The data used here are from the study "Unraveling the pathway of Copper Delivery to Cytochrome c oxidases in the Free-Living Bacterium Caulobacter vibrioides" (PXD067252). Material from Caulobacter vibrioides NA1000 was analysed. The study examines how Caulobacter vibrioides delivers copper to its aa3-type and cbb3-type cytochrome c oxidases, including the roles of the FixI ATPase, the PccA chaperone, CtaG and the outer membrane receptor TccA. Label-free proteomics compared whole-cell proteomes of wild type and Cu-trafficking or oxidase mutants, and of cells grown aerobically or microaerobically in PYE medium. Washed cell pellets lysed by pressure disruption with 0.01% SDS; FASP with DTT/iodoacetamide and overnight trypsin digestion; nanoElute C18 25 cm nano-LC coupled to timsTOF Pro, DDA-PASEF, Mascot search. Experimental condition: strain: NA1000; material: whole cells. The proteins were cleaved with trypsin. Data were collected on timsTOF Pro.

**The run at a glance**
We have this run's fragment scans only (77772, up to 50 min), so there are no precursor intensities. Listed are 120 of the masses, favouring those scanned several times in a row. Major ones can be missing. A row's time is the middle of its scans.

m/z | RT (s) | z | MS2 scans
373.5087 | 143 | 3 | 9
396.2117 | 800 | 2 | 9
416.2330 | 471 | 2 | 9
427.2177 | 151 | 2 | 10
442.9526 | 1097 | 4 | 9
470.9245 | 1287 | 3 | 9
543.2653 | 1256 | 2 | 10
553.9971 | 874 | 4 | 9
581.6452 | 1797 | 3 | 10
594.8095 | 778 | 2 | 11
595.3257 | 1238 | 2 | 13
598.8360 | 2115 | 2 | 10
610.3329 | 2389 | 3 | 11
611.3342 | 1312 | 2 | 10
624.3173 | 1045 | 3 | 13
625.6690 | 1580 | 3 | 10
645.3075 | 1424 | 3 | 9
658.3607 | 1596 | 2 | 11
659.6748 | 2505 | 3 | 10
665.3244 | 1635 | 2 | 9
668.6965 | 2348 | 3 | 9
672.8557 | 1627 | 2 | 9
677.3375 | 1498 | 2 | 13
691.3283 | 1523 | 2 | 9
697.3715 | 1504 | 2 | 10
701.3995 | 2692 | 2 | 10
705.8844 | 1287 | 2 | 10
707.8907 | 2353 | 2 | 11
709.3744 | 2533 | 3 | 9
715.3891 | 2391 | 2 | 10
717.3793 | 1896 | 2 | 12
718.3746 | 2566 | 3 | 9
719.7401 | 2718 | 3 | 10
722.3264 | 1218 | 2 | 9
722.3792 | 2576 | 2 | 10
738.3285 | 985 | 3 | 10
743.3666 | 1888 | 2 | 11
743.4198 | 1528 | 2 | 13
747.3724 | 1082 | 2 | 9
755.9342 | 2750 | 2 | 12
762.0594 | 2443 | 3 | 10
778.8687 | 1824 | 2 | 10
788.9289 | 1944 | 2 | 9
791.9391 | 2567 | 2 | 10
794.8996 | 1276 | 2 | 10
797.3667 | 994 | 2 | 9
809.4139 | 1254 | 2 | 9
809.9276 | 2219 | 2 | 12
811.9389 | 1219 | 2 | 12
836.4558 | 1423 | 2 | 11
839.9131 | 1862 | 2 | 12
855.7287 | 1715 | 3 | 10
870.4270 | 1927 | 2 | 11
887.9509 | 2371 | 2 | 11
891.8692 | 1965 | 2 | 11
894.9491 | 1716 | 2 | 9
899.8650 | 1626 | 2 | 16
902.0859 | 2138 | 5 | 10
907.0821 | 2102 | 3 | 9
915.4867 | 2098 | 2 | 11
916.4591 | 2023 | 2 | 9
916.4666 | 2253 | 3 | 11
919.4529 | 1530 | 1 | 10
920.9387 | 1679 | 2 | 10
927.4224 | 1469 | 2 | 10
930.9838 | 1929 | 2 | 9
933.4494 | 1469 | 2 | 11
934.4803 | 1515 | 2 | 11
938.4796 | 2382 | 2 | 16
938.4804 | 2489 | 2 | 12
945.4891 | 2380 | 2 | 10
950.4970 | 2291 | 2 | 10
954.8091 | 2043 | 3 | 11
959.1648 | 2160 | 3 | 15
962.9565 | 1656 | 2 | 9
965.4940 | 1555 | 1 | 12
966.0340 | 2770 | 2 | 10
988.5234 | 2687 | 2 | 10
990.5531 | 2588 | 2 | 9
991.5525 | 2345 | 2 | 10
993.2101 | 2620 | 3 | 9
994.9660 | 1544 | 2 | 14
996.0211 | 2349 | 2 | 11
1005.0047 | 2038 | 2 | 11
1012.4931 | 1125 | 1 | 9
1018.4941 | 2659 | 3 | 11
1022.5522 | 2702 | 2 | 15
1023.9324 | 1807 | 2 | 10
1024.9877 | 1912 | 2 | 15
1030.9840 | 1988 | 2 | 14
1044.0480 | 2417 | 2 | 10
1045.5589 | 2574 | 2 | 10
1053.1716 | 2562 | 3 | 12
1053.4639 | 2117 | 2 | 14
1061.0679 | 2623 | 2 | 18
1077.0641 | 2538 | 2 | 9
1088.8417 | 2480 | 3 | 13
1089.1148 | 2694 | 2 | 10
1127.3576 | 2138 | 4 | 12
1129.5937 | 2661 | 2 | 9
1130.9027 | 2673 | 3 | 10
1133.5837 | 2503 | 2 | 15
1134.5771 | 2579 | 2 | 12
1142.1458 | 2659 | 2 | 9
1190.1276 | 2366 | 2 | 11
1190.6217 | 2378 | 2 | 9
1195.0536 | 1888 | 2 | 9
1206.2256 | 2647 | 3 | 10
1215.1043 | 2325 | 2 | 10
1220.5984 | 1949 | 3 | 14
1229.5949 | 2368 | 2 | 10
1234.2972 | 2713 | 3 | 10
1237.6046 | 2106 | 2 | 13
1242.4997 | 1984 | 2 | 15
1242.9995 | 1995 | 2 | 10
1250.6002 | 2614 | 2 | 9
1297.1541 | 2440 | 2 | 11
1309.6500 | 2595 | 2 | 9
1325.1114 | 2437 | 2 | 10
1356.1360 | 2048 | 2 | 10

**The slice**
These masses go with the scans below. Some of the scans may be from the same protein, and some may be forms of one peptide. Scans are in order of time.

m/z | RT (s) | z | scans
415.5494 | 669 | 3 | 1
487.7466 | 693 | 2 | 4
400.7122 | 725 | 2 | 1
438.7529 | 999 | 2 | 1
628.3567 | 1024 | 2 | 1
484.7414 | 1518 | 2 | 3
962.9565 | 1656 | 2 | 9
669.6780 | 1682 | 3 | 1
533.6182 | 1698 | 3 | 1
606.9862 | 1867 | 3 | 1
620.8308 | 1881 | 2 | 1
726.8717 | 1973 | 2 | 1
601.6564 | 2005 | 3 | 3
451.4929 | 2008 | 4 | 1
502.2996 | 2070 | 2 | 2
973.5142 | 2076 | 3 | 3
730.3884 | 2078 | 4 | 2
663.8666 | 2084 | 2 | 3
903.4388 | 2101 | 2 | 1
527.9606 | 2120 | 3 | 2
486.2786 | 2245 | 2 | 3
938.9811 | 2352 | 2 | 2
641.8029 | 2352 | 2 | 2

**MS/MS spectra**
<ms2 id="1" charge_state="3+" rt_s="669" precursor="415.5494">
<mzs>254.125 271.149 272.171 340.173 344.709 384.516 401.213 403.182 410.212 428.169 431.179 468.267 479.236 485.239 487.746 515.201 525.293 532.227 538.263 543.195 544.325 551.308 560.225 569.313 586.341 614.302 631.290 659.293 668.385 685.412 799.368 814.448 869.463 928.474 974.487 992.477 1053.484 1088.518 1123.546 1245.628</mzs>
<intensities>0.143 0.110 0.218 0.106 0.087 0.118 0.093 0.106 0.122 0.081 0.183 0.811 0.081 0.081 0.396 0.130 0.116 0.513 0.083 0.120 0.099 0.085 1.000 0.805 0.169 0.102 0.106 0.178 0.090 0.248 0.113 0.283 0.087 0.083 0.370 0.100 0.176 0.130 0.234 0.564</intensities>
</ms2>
Proposed peptides:
  NRC[Carbamidomethyl]EVTGRPR (firm, 99%)
Source protein: Small ribosomal subunit protein uS14 (rpsN, Q9A8U0)
Fragment assignments: b2-NH3 at 254.125; b2 at 271.149; y2 at 272.171; a3 at 403.182; b3 at 431.179; y4-NH3 at 468.267; y8-NH3++ at 479.236; y8++ at 487.746; a4 at 532.227; b4-NH3 at 543.195; b4 at 560.225; y5-NH3 at 569.313; y5 at 586.341; b5 at 659.293; y6-NH3 at 668.385; y6 at 685.412; y7 at 814.448; y8 at 974.487; b9-NH3 at 1053.484

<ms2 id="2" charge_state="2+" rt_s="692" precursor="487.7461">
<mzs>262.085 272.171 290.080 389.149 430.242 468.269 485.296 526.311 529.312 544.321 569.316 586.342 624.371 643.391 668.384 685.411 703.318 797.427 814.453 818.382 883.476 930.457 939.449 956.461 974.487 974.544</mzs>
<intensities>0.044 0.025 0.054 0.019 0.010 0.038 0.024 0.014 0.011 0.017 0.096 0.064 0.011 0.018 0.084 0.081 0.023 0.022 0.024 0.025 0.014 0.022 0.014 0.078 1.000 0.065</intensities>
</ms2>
Compared with scan 1, this peptide measures about 270.15 Da lighter. The peaks in common include scan 1's y2, y5, y6 and y7. Shifted by that mass: that scan's b4 to 290.080 (b2 here), b5 to 389.149 (b3 here).
Proposed peptides:
  C[Carbamidomethyl]EVTGRPR (firm, 99%)
Source protein: Small ribosomal subunit protein uS14 (rpsN, Q9A8U0)
Fragment assignments: a2 at 262.085; y2 at 272.171; b2 at 290.080; b3 at 389.149; y4-NH3 at 468.269; y4 at 485.296; y5-NH3 at 569.316; y5 at 586.342; y6-NH3 at 668.384; y6 at 685.411; b6 at 703.318; y7-NH3 at 797.427; y7 at 814.453; prec at 974.487

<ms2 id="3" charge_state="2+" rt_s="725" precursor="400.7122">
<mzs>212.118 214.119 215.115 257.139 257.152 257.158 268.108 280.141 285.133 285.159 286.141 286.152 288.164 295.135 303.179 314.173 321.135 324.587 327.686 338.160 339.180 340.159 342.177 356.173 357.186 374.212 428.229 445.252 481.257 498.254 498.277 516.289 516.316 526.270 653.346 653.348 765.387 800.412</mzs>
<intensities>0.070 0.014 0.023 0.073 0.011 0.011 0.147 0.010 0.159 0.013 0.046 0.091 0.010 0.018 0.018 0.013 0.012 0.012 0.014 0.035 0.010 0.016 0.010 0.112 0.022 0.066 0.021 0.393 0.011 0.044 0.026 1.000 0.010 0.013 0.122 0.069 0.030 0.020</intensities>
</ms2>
Proposed peptides:
  FHAAAAGR (firm, 99%)
Source protein: Dihydroorotate dehydrogenase (quinone) (CCNA_00562, A0A0H3C744)
Fragment assignments: internal AAA at 214.119; y2-NH3 at 215.115; a2 at 257.139; internal HAA at 280.141; b2 at 285.133; internal AAAA at 285.159; y3-NH3 at 286.152; y3 at 303.179; b3-H2O at 338.160; b3 at 356.173; y4-NH3 at 357.186; y4 at 374.212; y5-NH3 at 428.229; y5 at 445.252; b5 at 498.254; y6 at 516.289; y7 at 653.348; prec at 800.412

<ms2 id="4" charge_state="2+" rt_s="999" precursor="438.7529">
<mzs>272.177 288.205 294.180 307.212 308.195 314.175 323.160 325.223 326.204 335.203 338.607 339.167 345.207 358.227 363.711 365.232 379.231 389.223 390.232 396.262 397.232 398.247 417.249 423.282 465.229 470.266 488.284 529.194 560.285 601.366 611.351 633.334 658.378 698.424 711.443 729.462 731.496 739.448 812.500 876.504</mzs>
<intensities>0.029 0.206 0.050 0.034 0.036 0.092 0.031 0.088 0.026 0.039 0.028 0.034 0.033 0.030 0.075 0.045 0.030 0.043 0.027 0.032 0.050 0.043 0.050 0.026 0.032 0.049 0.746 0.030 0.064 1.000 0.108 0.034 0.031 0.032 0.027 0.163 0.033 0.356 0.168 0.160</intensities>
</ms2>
Proposed peptides:
  M[Oxidation]KIAEIR (firm, 99%)
Source protein: Large ribosomal subunit protein uL29 (rpmC, B8H4E2)
Fragment assignments: y2 at 288.205; b3-CH4SO at 325.223; y6++ at 365.232; b3 at 389.223; b4-CH4SO at 396.262; y3 at 417.249; y4-H2O at 470.266; y4 at 488.284; y5 at 601.366; y6-H2O at 711.443; y6 at 729.462; prec at 876.504

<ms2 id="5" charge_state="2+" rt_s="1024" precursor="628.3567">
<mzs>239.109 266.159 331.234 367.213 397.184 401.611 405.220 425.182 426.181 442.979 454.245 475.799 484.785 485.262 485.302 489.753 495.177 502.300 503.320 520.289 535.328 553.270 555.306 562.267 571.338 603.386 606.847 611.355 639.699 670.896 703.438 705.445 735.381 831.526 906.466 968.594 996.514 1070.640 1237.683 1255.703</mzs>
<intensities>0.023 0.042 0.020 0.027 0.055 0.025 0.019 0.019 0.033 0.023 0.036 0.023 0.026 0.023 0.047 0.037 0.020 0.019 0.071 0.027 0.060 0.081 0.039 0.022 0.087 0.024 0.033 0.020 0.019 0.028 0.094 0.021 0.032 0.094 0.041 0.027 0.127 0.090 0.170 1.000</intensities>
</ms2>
Proposed peptides:
  DATHKTVTAALK (firm, 99%)
Source protein: Electron transfer flavoprotein subunit alpha (CCNA_00763, A0A0H3C7R1)
Fragment assignments: y3 at 331.234; internal THK at 367.213; a4 at 397.184; b4 at 425.182; y9-H2O++ at 475.799; y5-H2O at 485.302; b10-H2O++ at 489.753; y5 at 503.320; y10++ at 535.328; b5 at 553.270; b11++ at 555.306; y7 at 703.438; b7-H2O at 735.381; y8 at 831.526; y9 at 968.594; b10 at 996.514; prec at 1255.703

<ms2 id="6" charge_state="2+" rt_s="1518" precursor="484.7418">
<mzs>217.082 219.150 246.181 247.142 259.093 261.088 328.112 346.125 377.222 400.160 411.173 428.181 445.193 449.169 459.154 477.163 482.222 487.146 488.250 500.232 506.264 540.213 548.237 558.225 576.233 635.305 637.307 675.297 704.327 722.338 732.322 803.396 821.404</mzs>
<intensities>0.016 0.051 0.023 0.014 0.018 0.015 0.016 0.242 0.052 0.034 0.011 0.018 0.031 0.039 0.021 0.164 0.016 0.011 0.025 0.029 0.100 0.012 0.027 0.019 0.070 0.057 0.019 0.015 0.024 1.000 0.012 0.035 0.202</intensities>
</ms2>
Proposed peptides:
  FVSEEMVK (firm, 99%)
Source protein: Electron transfer flavoprotein subunit alpha (CCNA_00763, A0A0H3C7R1)
Fragment assignments: internal SE at 217.082; a2 at 219.150; y2 at 246.181; b2 at 247.142; internal EE at 259.093; internal EM at 261.088; internal SEE-H2O at 328.112; internal SEE at 346.125; y3 at 377.222; internal VSEE at 445.193; internal SEEM at 477.163; y4-H2O at 488.250; y4 at 506.264; y5 at 635.305; y6-H2O at 704.327; y6 at 722.338; y7-H2O at 803.396; y7 at 821.404

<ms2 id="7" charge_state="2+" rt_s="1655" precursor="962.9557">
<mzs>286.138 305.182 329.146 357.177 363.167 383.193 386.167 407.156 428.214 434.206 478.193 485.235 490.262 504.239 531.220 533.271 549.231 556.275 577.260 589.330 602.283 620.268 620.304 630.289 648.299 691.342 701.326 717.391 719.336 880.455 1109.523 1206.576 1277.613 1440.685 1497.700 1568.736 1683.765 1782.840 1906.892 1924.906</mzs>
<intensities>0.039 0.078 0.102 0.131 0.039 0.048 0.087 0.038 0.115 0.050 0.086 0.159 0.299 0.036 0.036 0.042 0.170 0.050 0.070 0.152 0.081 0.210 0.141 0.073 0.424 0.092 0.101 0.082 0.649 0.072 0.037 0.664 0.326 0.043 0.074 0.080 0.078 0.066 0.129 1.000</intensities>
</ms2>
Proposed peptides:
  AAVDAGYAPNDYQVGQTGK (firm, 99%)
Source protein: Electron transfer flavoprotein subunit alpha (CCNA_00763, A0A0H3C7R1)
Fragment assignments: internal AVD at 286.138; y3 at 305.182; b4 at 357.177; internal AGYA at 363.167; internal DYQ at 407.156; b5 at 428.214; b6 at 485.235; y5 at 490.262; y6 at 589.330; a7 at 620.304; b7-H2O at 630.289; b7 at 648.299; a8 at 691.342; b8-H2O at 701.326; y7 at 717.391; b8 at 719.336; y8 at 880.455; y10 at 1109.523; y11 at 1206.576; y12 at 1277.613; y13 at 1440.685; y14 at 1497.700; y15 at 1568.736; y16 at 1683.765; y17 at 1782.840; prec at 1924.906

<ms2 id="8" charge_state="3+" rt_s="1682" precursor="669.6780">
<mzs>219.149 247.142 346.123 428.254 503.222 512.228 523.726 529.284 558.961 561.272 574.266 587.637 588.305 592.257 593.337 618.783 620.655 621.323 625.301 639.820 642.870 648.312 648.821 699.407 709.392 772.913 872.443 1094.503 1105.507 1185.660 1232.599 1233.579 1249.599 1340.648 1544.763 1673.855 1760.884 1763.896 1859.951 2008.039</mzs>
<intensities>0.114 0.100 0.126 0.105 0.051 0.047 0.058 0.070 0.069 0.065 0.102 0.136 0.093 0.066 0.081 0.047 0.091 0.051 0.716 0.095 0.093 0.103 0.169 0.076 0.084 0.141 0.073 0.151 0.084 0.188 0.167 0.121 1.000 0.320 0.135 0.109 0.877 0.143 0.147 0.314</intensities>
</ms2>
Relative to scan 6, the neutral mass is about 1038.54 Da heavier. The peaks in common include scan 6's b2. Moved by the same mass: scan 6's y5 to 1673.855 (y15 here), y6 to 1760.884 (y16 here), y7 to 1859.951 (y17 here).
Proposed peptides:
  FVSEEMVKSDRPELAAAK (firm, 99%)
Source protein: Electron transfer flavoprotein subunit alpha (CCNA_00763, A0A0H3C7R1)
Fragment assignments: a2 at 219.149; b2 at 247.142; internal SEE at 346.123; y8++ at 428.254; y10++ at 529.284; y16+++ at 587.637; b5 at 592.257; y11++ at 593.337; y17+++ at 620.655; y12++ at 642.870; y7 at 699.407; y14++ at 772.913; y16-NH3++ at 872.443; y11 at 1185.660; y15 at 1673.855; y16 at 1760.884; y17 at 1859.951

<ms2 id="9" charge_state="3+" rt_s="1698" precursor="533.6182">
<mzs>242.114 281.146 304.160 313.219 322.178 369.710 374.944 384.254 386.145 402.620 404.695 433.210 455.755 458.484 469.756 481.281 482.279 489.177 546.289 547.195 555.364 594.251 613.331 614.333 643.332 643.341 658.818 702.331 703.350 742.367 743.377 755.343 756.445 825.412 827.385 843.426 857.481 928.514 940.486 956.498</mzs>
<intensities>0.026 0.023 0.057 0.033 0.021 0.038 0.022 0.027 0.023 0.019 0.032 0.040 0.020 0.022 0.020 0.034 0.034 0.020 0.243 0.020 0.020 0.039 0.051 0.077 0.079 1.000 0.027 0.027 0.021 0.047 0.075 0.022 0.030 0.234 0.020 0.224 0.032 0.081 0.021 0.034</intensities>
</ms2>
Proposed peptides:
  KAIANDETLPLEER (firm, 99%)
Source protein: Small ribosomal subunit protein uS14 (rpsN, Q9A8U0)
Fragment assignments: y2 at 304.160; b3 at 313.219; y5++ at 322.178; y6-H2O++ at 369.710; b4 at 384.254; y3 at 433.210; b9-H2O++ at 469.756; b5-NH3 at 481.281; y4 at 546.289; b6 at 613.331; y5 at 643.341; b7 at 742.367; b8-H2O at 825.412; b8 at 843.426; y7 at 857.481; a9 at 928.514; b9 at 956.498

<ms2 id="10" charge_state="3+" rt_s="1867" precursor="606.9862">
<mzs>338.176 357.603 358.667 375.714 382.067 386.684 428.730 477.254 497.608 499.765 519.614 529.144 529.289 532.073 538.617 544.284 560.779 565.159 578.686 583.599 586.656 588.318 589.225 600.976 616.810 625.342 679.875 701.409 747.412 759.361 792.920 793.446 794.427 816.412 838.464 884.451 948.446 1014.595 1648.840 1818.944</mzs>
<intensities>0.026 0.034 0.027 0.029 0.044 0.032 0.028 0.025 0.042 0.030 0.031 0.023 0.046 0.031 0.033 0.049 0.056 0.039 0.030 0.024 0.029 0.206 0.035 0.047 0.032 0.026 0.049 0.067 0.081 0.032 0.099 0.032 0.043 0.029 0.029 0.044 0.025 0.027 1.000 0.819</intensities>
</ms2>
Proposed peptides:
  GLPERPM[Oxidation]SPHLQVWR (good, 90%)
Source protein: Succinate dehydrogenase cytochrome b556 subunit (sdhC, A0A0H3CDW7)
Fragment assignments: y4 at 588.318; prec-H2O+++ at 600.976; y5 at 701.409; y13-NH3++ at 816.412; y6 at 838.464; y13 at 1648.840; prec at 1818.944

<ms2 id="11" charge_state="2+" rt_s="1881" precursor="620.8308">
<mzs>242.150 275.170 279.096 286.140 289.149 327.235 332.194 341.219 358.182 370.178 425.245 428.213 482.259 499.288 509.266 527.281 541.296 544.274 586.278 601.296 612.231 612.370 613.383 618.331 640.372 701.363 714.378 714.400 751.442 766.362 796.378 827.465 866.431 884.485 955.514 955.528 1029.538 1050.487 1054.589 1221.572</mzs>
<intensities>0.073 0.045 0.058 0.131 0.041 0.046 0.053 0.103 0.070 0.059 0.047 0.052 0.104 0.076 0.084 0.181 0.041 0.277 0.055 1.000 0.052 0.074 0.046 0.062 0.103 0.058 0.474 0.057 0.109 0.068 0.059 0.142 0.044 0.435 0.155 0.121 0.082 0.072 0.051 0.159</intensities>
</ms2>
Proposed peptides:
  GEVAGLLGPN[Deamidated]GAGK (good, 95%)
Source protein: Lipopolysaccharide export system ATP-binding protein LptB (CCNA_03714, A0A0H3CCX7)
Fragment assignments: internal AGL at 242.150; y3 at 275.170; b3 at 286.140; y4 at 332.194; internal VAGL at 341.219; a6 at 499.288; b6-H2O at 509.266; b6 at 527.281; y6 at 544.274; y7 at 601.296; a7 at 612.370; b7 at 640.372; y8 at 714.378; y9 at 827.465; y10 at 884.485; y11 at 955.514; y12 at 1054.589

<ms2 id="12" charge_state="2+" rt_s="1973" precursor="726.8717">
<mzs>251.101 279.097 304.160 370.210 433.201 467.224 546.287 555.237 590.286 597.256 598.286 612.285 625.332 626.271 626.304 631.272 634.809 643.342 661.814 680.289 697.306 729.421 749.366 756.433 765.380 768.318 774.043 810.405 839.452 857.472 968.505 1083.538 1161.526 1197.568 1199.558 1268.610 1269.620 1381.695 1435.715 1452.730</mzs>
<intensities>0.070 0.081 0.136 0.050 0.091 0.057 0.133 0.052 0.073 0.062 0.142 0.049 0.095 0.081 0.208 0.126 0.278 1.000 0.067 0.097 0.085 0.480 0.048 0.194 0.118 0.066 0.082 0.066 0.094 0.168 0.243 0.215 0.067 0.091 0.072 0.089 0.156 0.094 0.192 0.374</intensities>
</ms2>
Against scan 9, the neutral mass is about 146.10 Da lighter. Recurring here: scan 9's y2, y3, y4, y5 and y7. Shifted by that mass: scan 9's b8 to 697.306 (b7 here), b9 to 810.405 (b8 here).
Proposed peptides:
  AIANDE[Dehydrated]TLPLEER (tentative, 55%)
  AIAND[Dehydrated]ETLPLEER (speculative, 15%)
  AIANDET[Dehydrated]LPLEER (speculative, 15%)
Source protein: Small ribosomal subunit protein uS14 (rpsN, Q9A8U0)
Fragment assignments for the leading candidate: y2 at 304.160; b4 at 370.210; y3 at 433.201; b5-H2O at 467.224; y4 at 546.287; y10-H2O++ at 590.286; y5-H2O at 625.332; y5-NH3 at 626.304; y11++ at 634.809; y5 at 643.342; b7-NH3 at 680.289; b7 at 697.306; y6 at 756.433; b8 at 810.405; y7-H2O at 839.452; y7 at 857.472; y8 at 968.505; y9 at 1083.538; y10 at 1197.568; y11 at 1268.610; y12 at 1381.695; prec at 1452.730

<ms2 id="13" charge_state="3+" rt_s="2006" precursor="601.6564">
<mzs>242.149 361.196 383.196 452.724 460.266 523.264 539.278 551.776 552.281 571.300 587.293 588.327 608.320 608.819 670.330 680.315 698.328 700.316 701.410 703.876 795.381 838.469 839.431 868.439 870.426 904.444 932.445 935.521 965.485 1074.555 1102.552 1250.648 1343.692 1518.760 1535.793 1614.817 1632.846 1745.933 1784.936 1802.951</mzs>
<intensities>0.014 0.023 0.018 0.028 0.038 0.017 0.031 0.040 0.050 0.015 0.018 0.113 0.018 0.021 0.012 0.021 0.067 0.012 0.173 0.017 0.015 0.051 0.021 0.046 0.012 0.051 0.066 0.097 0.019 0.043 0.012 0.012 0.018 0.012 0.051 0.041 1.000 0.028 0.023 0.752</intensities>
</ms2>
Compared with scan 10, this peptide measures about 15.99 Da lighter. Shared peaks include that scan's y4, y5 and y6. Moved by the same mass: that scan's y13 to 1632.846.
Proposed peptides:
  GLPERPMSPHLQVWR (firm, 99%)
Source protein: Succinate dehydrogenase cytochrome b556 subunit (sdhC, A0A0H3CDW7)
Fragment assignments: internal LQ at 242.149; y2 at 361.196; y3 at 460.266; b10++ at 551.776; b10++ isotope at 552.281; y4-NH3 at 571.300; y4 at 588.327; b11++ at 608.320; b11++ isotope at 608.819; internal PERPMS at 698.328; y5 at 701.410; y11++ at 703.876; y6 at 838.469; b8 at 868.439; y7 at 935.521; b9 at 965.485; a10 at 1074.555; b10 at 1102.552; y10 at 1250.648; b12 at 1343.692; y12-NH3 at 1518.760; y12 at 1535.793; y13-H2O at 1614.817; y13 at 1632.846; y14 at 1745.933; prec at 1802.951

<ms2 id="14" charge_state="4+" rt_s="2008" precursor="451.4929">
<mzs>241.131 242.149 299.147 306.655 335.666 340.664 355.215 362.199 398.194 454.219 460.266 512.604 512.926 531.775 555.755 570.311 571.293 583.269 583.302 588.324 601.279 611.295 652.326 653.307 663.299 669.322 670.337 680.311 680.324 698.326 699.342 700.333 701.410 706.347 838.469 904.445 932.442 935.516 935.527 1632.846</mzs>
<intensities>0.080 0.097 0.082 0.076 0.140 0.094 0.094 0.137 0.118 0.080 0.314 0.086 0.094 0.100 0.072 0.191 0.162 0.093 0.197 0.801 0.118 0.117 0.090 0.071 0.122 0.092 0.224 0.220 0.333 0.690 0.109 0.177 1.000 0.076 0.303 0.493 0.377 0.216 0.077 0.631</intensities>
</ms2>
Same neutral mass as scan 13, at another charge and at about the same time. The peaks in common include scan 13's y3, y4, y5, y6, y7 and y13.
Proposed peptides:
  GLPERPMSPHLQVWR (firm, 99%)
Source protein: Succinate dehydrogenase cytochrome b556 subunit (sdhC, A0A0H3CDW7)
Fragment assignments: internal LQ at 242.149; y3 at 460.266; y12+++ at 512.604; y4-H2O at 570.311; y4-NH3 at 571.293; y4 at 588.324; internal PERPM at 611.295; internal PERPMS at 698.326; y5 at 701.410; y6 at 838.469; y7 at 935.516; y13 at 1632.846

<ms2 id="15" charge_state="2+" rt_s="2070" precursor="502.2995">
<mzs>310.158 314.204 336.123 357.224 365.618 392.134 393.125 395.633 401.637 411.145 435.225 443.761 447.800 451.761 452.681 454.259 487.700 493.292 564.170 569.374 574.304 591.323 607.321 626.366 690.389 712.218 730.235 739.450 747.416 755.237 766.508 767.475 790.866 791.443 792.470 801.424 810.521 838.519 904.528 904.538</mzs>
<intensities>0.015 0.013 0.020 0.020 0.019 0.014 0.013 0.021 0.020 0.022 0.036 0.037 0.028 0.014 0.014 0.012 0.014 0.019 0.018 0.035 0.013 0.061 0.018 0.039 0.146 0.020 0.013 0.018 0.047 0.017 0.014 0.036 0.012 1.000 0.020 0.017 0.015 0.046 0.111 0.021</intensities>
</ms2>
Proposed peptides:
  VITVRPTAF (firm, 99%)
Source protein: Electron transfer flavoprotein subunit alpha (CCNA_00763, A0A0H3C7R1)
Fragment assignments: b3 at 314.204; internal TVR at 357.224; y4 at 435.225; y8-H2O++ at 443.761; prec-H2O++ at 493.292; b5 at 569.374; y5-NH3 at 574.304; y5 at 591.323; y6 at 690.389; b7 at 767.475; y7 at 791.443; a8 at 810.521; b8 at 838.519; y8 at 904.528

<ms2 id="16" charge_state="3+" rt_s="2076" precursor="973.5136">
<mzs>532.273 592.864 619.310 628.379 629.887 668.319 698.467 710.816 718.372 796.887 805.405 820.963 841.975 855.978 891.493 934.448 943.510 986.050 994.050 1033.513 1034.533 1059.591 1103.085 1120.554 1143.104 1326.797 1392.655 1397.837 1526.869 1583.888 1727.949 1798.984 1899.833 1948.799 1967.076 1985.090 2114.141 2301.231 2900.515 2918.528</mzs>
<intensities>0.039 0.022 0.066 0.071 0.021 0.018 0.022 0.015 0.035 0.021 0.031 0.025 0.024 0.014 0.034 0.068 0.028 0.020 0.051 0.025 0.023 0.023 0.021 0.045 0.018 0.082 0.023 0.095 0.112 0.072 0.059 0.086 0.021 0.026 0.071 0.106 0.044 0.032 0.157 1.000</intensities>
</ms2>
Proposed peptides:
  KVITVRPTAFAAAAEGGSASVESVSGADAAK (firm, 99%)
Source protein: Electron transfer flavoprotein subunit alpha (CCNA_00763, A0A0H3C7R1)
Fragment assignments: y6 at 532.273; b11++ at 592.864; y7 at 619.310; b12++ at 628.379; y15++ at 668.319; y8 at 718.372; y18++ at 796.887; y9 at 805.405; b17++ at 820.963; b18-NH3++ at 855.978; b19-NH3++ at 891.493; y10 at 934.448; b20++ at 943.510; y11 at 1033.513; y12 at 1120.554; b13 at 1326.797; y16 at 1392.655; b14 at 1397.837; b15 at 1526.869; b16 at 1583.888; b18 at 1727.949; b19 at 1798.984; b21-H2O at 1967.076; b21 at 1985.090; b22 at 2114.141; prec at 2918.528

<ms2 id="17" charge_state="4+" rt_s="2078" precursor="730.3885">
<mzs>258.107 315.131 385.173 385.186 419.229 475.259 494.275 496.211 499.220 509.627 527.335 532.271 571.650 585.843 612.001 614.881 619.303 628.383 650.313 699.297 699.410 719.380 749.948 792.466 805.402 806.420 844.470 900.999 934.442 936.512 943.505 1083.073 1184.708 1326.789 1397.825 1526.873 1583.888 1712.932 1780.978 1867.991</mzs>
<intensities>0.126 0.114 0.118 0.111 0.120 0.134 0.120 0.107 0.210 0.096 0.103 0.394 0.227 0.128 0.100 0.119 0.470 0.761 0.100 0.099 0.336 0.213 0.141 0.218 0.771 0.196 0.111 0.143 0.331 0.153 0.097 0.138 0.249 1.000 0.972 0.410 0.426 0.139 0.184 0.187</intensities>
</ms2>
The same neutral mass as scan 16, at another charge and at about the same time. The peaks in common include that scan's b14, b15, b16, b20++, y6, y7, y9 and y10.
Proposed peptides:
  KVITVRPTAFAAAAEGGSASVESVSGADAAK (good, 90%)
Source protein: Electron transfer flavoprotein subunit alpha (CCNA_00763, A0A0H3C7R1)
Fragment assignments: internal AEG at 258.107; internal AEGG at 315.131; b15+++ at 509.627; y6 at 532.271; y7 at 619.303; b12++ at 628.383; b14++ at 699.410; y9 at 805.402; y10 at 934.442; b20++ at 943.505; b11 at 1184.708; b13 at 1326.789; b14 at 1397.825; b15 at 1526.873; b16 at 1583.888; b19-H2O at 1780.978; b20-H2O at 1867.991

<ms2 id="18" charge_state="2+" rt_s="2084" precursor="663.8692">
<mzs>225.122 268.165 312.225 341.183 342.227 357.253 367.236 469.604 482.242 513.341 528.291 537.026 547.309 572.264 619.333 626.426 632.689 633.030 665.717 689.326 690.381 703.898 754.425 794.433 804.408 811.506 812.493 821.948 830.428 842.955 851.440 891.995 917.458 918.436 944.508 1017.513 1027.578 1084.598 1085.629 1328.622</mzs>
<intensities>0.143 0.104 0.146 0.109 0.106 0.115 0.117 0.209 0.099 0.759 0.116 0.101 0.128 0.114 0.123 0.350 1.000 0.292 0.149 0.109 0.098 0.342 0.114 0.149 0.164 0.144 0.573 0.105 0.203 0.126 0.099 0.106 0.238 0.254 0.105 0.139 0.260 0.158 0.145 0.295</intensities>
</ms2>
Proposed peptides:
  ELGSQGQ[Deamidated]IPGLVK (fair, 80%)
  ELGSQ[Deamidated]GQIPGLVK (speculative, 15%)
Source protein: Small ribosomal subunit protein uS14 (rpsN, Q9A8U0)
Fragment assignments for the leading candidate: b2-H2O at 225.122; internal IPG at 268.165; internal PGLV at 367.236; y5 at 513.341; b6 at 572.264; y6 at 626.426; y8 at 812.493; y10 at 1027.578; y11 at 1084.598

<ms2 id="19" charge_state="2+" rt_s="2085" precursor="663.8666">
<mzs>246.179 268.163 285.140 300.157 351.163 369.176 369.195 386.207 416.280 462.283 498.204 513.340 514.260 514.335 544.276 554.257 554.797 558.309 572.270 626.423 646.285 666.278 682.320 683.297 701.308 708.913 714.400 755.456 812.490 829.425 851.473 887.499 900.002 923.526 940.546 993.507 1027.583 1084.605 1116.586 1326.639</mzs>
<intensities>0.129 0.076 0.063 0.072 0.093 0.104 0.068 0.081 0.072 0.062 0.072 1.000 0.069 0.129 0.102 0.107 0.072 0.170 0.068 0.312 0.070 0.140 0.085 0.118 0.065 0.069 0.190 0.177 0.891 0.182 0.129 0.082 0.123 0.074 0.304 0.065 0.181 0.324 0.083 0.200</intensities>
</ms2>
Proposed peptides:
  ELGSQGQ[Deamidated]IPGLVK (firm, 99%)
Source protein: Small ribosomal subunit protein uS14 (rpsN, Q9A8U0)
Fragment assignments: y2 at 246.179; b3 at 300.157; b4-H2O at 369.176; y4 at 416.280; y5 at 513.340; a6 at 544.276; b6-H2O at 554.257; b6 at 572.270; y6 at 626.423; b7-H2O at 683.297; b7 at 701.308; y7 at 755.456; y8 at 812.490; y9-NH3 at 923.526; y9 at 940.546; y10 at 1027.583; y11 at 1084.605

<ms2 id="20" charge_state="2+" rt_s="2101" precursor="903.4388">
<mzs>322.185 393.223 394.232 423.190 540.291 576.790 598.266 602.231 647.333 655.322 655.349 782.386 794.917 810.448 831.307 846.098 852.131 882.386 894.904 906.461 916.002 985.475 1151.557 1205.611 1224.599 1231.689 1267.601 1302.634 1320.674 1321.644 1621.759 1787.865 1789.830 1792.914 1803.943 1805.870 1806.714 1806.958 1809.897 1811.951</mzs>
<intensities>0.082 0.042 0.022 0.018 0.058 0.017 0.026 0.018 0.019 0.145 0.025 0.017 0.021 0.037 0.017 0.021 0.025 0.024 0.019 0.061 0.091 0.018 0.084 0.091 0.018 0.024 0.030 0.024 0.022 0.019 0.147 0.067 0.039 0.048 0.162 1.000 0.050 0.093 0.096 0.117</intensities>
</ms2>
Proposed peptides:
  ALHAFDPEDAHGWAIR (good, 90%)
Source protein: Dihydroorotate dehydrogenase (quinone) (CCNA_00562, A0A0H3C744)
Fragment assignments: b3 at 322.185; b4 at 393.223; b5 at 540.291; b6 at 655.322; y7 at 810.448; y10 at 1151.557; y14 at 1621.759; prec at 1805.870

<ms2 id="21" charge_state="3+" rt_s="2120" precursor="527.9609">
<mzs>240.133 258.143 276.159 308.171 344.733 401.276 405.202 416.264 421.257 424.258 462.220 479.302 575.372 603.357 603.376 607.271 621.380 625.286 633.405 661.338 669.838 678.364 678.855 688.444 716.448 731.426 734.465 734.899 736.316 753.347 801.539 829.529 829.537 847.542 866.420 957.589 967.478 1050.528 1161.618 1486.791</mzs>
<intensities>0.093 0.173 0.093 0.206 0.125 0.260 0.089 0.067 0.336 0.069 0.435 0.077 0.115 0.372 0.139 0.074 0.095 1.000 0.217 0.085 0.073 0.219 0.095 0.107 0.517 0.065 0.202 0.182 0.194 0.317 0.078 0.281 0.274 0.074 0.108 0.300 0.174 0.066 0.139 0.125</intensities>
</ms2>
Proposed peptides: unidentified

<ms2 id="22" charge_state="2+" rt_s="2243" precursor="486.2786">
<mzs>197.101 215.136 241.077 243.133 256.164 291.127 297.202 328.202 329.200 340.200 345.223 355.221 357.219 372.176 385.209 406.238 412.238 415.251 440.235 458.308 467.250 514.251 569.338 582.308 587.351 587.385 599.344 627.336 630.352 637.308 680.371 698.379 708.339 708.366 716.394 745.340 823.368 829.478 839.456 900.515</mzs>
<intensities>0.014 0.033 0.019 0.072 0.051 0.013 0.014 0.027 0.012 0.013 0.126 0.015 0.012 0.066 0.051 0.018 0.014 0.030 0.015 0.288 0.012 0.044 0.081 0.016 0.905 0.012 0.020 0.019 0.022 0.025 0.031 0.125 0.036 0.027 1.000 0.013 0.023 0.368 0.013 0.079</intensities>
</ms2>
Proposed peptides:
  AALEELLGR (firm, 99%)
Source protein: Dihydroorotate dehydrogenase (quinone) (CCNA_00562, A0A0H3C744)
Fragment assignments: internal LE at 243.133; b3 at 256.164; y3-NH3 at 328.202; y3 at 345.223; internal LEE at 372.176; b4 at 385.209; y7-H2O++ at 406.238; y4 at 458.308; b5 at 514.251; y5-H2O at 569.338; y5 at 587.351; a6 at 599.344; b6 at 627.336; y6-H2O at 698.379; y6 at 716.394; y7 at 829.478; y8 at 900.515

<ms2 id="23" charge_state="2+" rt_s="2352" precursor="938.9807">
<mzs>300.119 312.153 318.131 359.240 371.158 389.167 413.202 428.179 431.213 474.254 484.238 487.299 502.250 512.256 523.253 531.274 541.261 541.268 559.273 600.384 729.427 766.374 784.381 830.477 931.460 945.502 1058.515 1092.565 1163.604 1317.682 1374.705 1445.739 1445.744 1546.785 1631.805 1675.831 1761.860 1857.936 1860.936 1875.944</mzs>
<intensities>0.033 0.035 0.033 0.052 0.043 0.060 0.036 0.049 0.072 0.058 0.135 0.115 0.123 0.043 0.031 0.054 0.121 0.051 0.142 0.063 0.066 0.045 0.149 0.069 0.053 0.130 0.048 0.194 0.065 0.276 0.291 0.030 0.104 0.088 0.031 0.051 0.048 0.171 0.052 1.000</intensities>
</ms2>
Proposed peptides: unassigned
A peptide near this m/z would explain some peaks: LSETAGPGAFDTEIQALR, charge 2, m/z 938.48; its peaks: y3 at 359.240; b4 at 431.213; y4 at 487.299; b5 at 502.250; b6 at 559.273; y5 at 600.384; y6 at 729.427; b9 at 784.381; y7 at 830.477; y8 at 945.502; y9 at 1092.565; y10 at 1163.604; y12 at 1317.682; y13 at 1374.705; y14 at 1445.739; y15 at 1546.785; y16 at 1675.831

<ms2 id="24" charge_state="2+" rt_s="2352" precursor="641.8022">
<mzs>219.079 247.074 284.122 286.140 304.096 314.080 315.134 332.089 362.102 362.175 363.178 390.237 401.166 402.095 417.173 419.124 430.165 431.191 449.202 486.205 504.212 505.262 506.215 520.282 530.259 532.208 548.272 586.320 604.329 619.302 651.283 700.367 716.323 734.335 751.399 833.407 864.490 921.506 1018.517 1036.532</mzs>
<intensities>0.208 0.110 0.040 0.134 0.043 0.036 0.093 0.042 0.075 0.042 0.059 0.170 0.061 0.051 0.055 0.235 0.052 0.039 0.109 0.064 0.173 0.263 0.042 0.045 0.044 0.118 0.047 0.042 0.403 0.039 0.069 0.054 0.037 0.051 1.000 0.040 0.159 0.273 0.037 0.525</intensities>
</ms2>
Proposed peptides:
  DMDGLFVDSVGK (firm, 99%)
Source protein: Lipopolysaccharide export system ATP-binding protein LptB (CCNA_03714, A0A0H3CCX7)
Fragment assignments: a2 at 219.079; b2 at 247.074; internal DGL at 286.140; internal MDG at 304.096; b3 at 362.102; y4 at 390.237; b4 at 419.124; internal FVDS at 449.202; a5 at 504.212; y5 at 505.262; b5 at 532.208; y6-H2O at 586.320; y6 at 604.329; y7 at 751.399; y8 at 864.490; y9 at 921.506; y10-H2O at 1018.517; y10 at 1036.532

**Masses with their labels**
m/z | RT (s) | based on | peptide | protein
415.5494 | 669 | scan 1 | NRC[Carbamidomethyl]EVTGRPR | rpsN
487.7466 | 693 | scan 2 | C[Carbamidomethyl]EVTGRPR | rpsN
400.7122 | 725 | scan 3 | FHAAAAGR | Dihydroorotate dehydrogenase (quinone) (A0A0H3C744)
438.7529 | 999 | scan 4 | M[Oxidation]KIAEIR | rpmC
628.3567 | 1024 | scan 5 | DATHKTVTAALK | Electron transfer flavoprotein subunit alpha (A0A0H3C7R1)
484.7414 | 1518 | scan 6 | FVSEEMVK | Electron transfer flavoprotein subunit alpha (A0A0H3C7R1)
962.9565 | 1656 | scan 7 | AAVDAGYAPNDYQVGQTGK | Electron transfer flavoprotein subunit alpha (A0A0H3C7R1)
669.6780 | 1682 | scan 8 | FVSEEMVKSDRPELAAAK | Electron transfer flavoprotein subunit alpha (A0A0H3C7R1)
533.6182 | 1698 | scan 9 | KAIANDETLPLEER | rpsN
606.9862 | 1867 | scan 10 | GLPERPM[Oxidation]SPHLQVWR | sdhC
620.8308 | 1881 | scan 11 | GEVAGLLGPN[Deamidated]GAGK | Lipopolysaccharide export system ATP-binding protein LptB (A0A0H3CCX7)
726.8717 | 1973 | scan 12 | AIANDE[Dehydrated]TLPLEER (site uncertain) | rpsN
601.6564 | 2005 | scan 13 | GLPERPMSPHLQVWR | sdhC
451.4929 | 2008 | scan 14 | GLPERPMSPHLQVWR | sdhC
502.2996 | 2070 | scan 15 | VITVRPTAF | Electron transfer flavoprotein subunit alpha (A0A0H3C7R1)
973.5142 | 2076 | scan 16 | KVITVRPTAFAAAAEGGSASVESVSGADAAK | Electron transfer flavoprotein subunit alpha (A0A0H3C7R1)
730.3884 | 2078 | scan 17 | KVITVRPTAFAAAAEGGSASVESVSGADAAK | Electron transfer flavoprotein subunit alpha (A0A0H3C7R1)
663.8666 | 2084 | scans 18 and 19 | ELGSQGQ[Deamidated]IPGLVK | rpsN
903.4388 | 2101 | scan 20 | ALHAFDPEDAHGWAIR | Dihydroorotate dehydrogenase (quinone) (A0A0H3C744)
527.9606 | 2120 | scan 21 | unlabelled | -
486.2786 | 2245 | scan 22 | AALEELLGR | Dihydroorotate dehydrogenase (quinone) (A0A0H3C744)
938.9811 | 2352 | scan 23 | unlabelled | -
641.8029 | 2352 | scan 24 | DMDGLFVDSVGK | Lipopolysaccharide export system ATP-binding protein LptB (A0A0H3CCX7)

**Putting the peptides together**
- Scans 1, 2, 9, 12, 18 and 19: 5 peptides of Small ribosomal subunit protein uS14 (rpsN, Q9A8U0). These scans cover residues 28-41, 62-71 and 86-98 of its 101 residues.
- Scans 3, 20 and 22: 3 peptides of Dihydroorotate dehydrogenase (quinone) (CCNA_00562, A0A0H3C744). These scans cover residues 10-25, 185-193 and 279-286 of its 352 residues.
- Scans 5, 6, 7, 8, 15, 16 and 17: 6 peptides of Electron transfer flavoprotein subunit alpha (CCNA_00763, A0A0H3C7R1). These scans cover residues 16-27, 143-173, 176-193 and 228-246 of its 313 residues.
- Scans 11 and 24: 2 peptides of Lipopolysaccharide export system ATP-binding protein LptB (CCNA_03714, A0A0H3CCX7). These scans cover residues 7-18 and 36-49 of its 252 residues.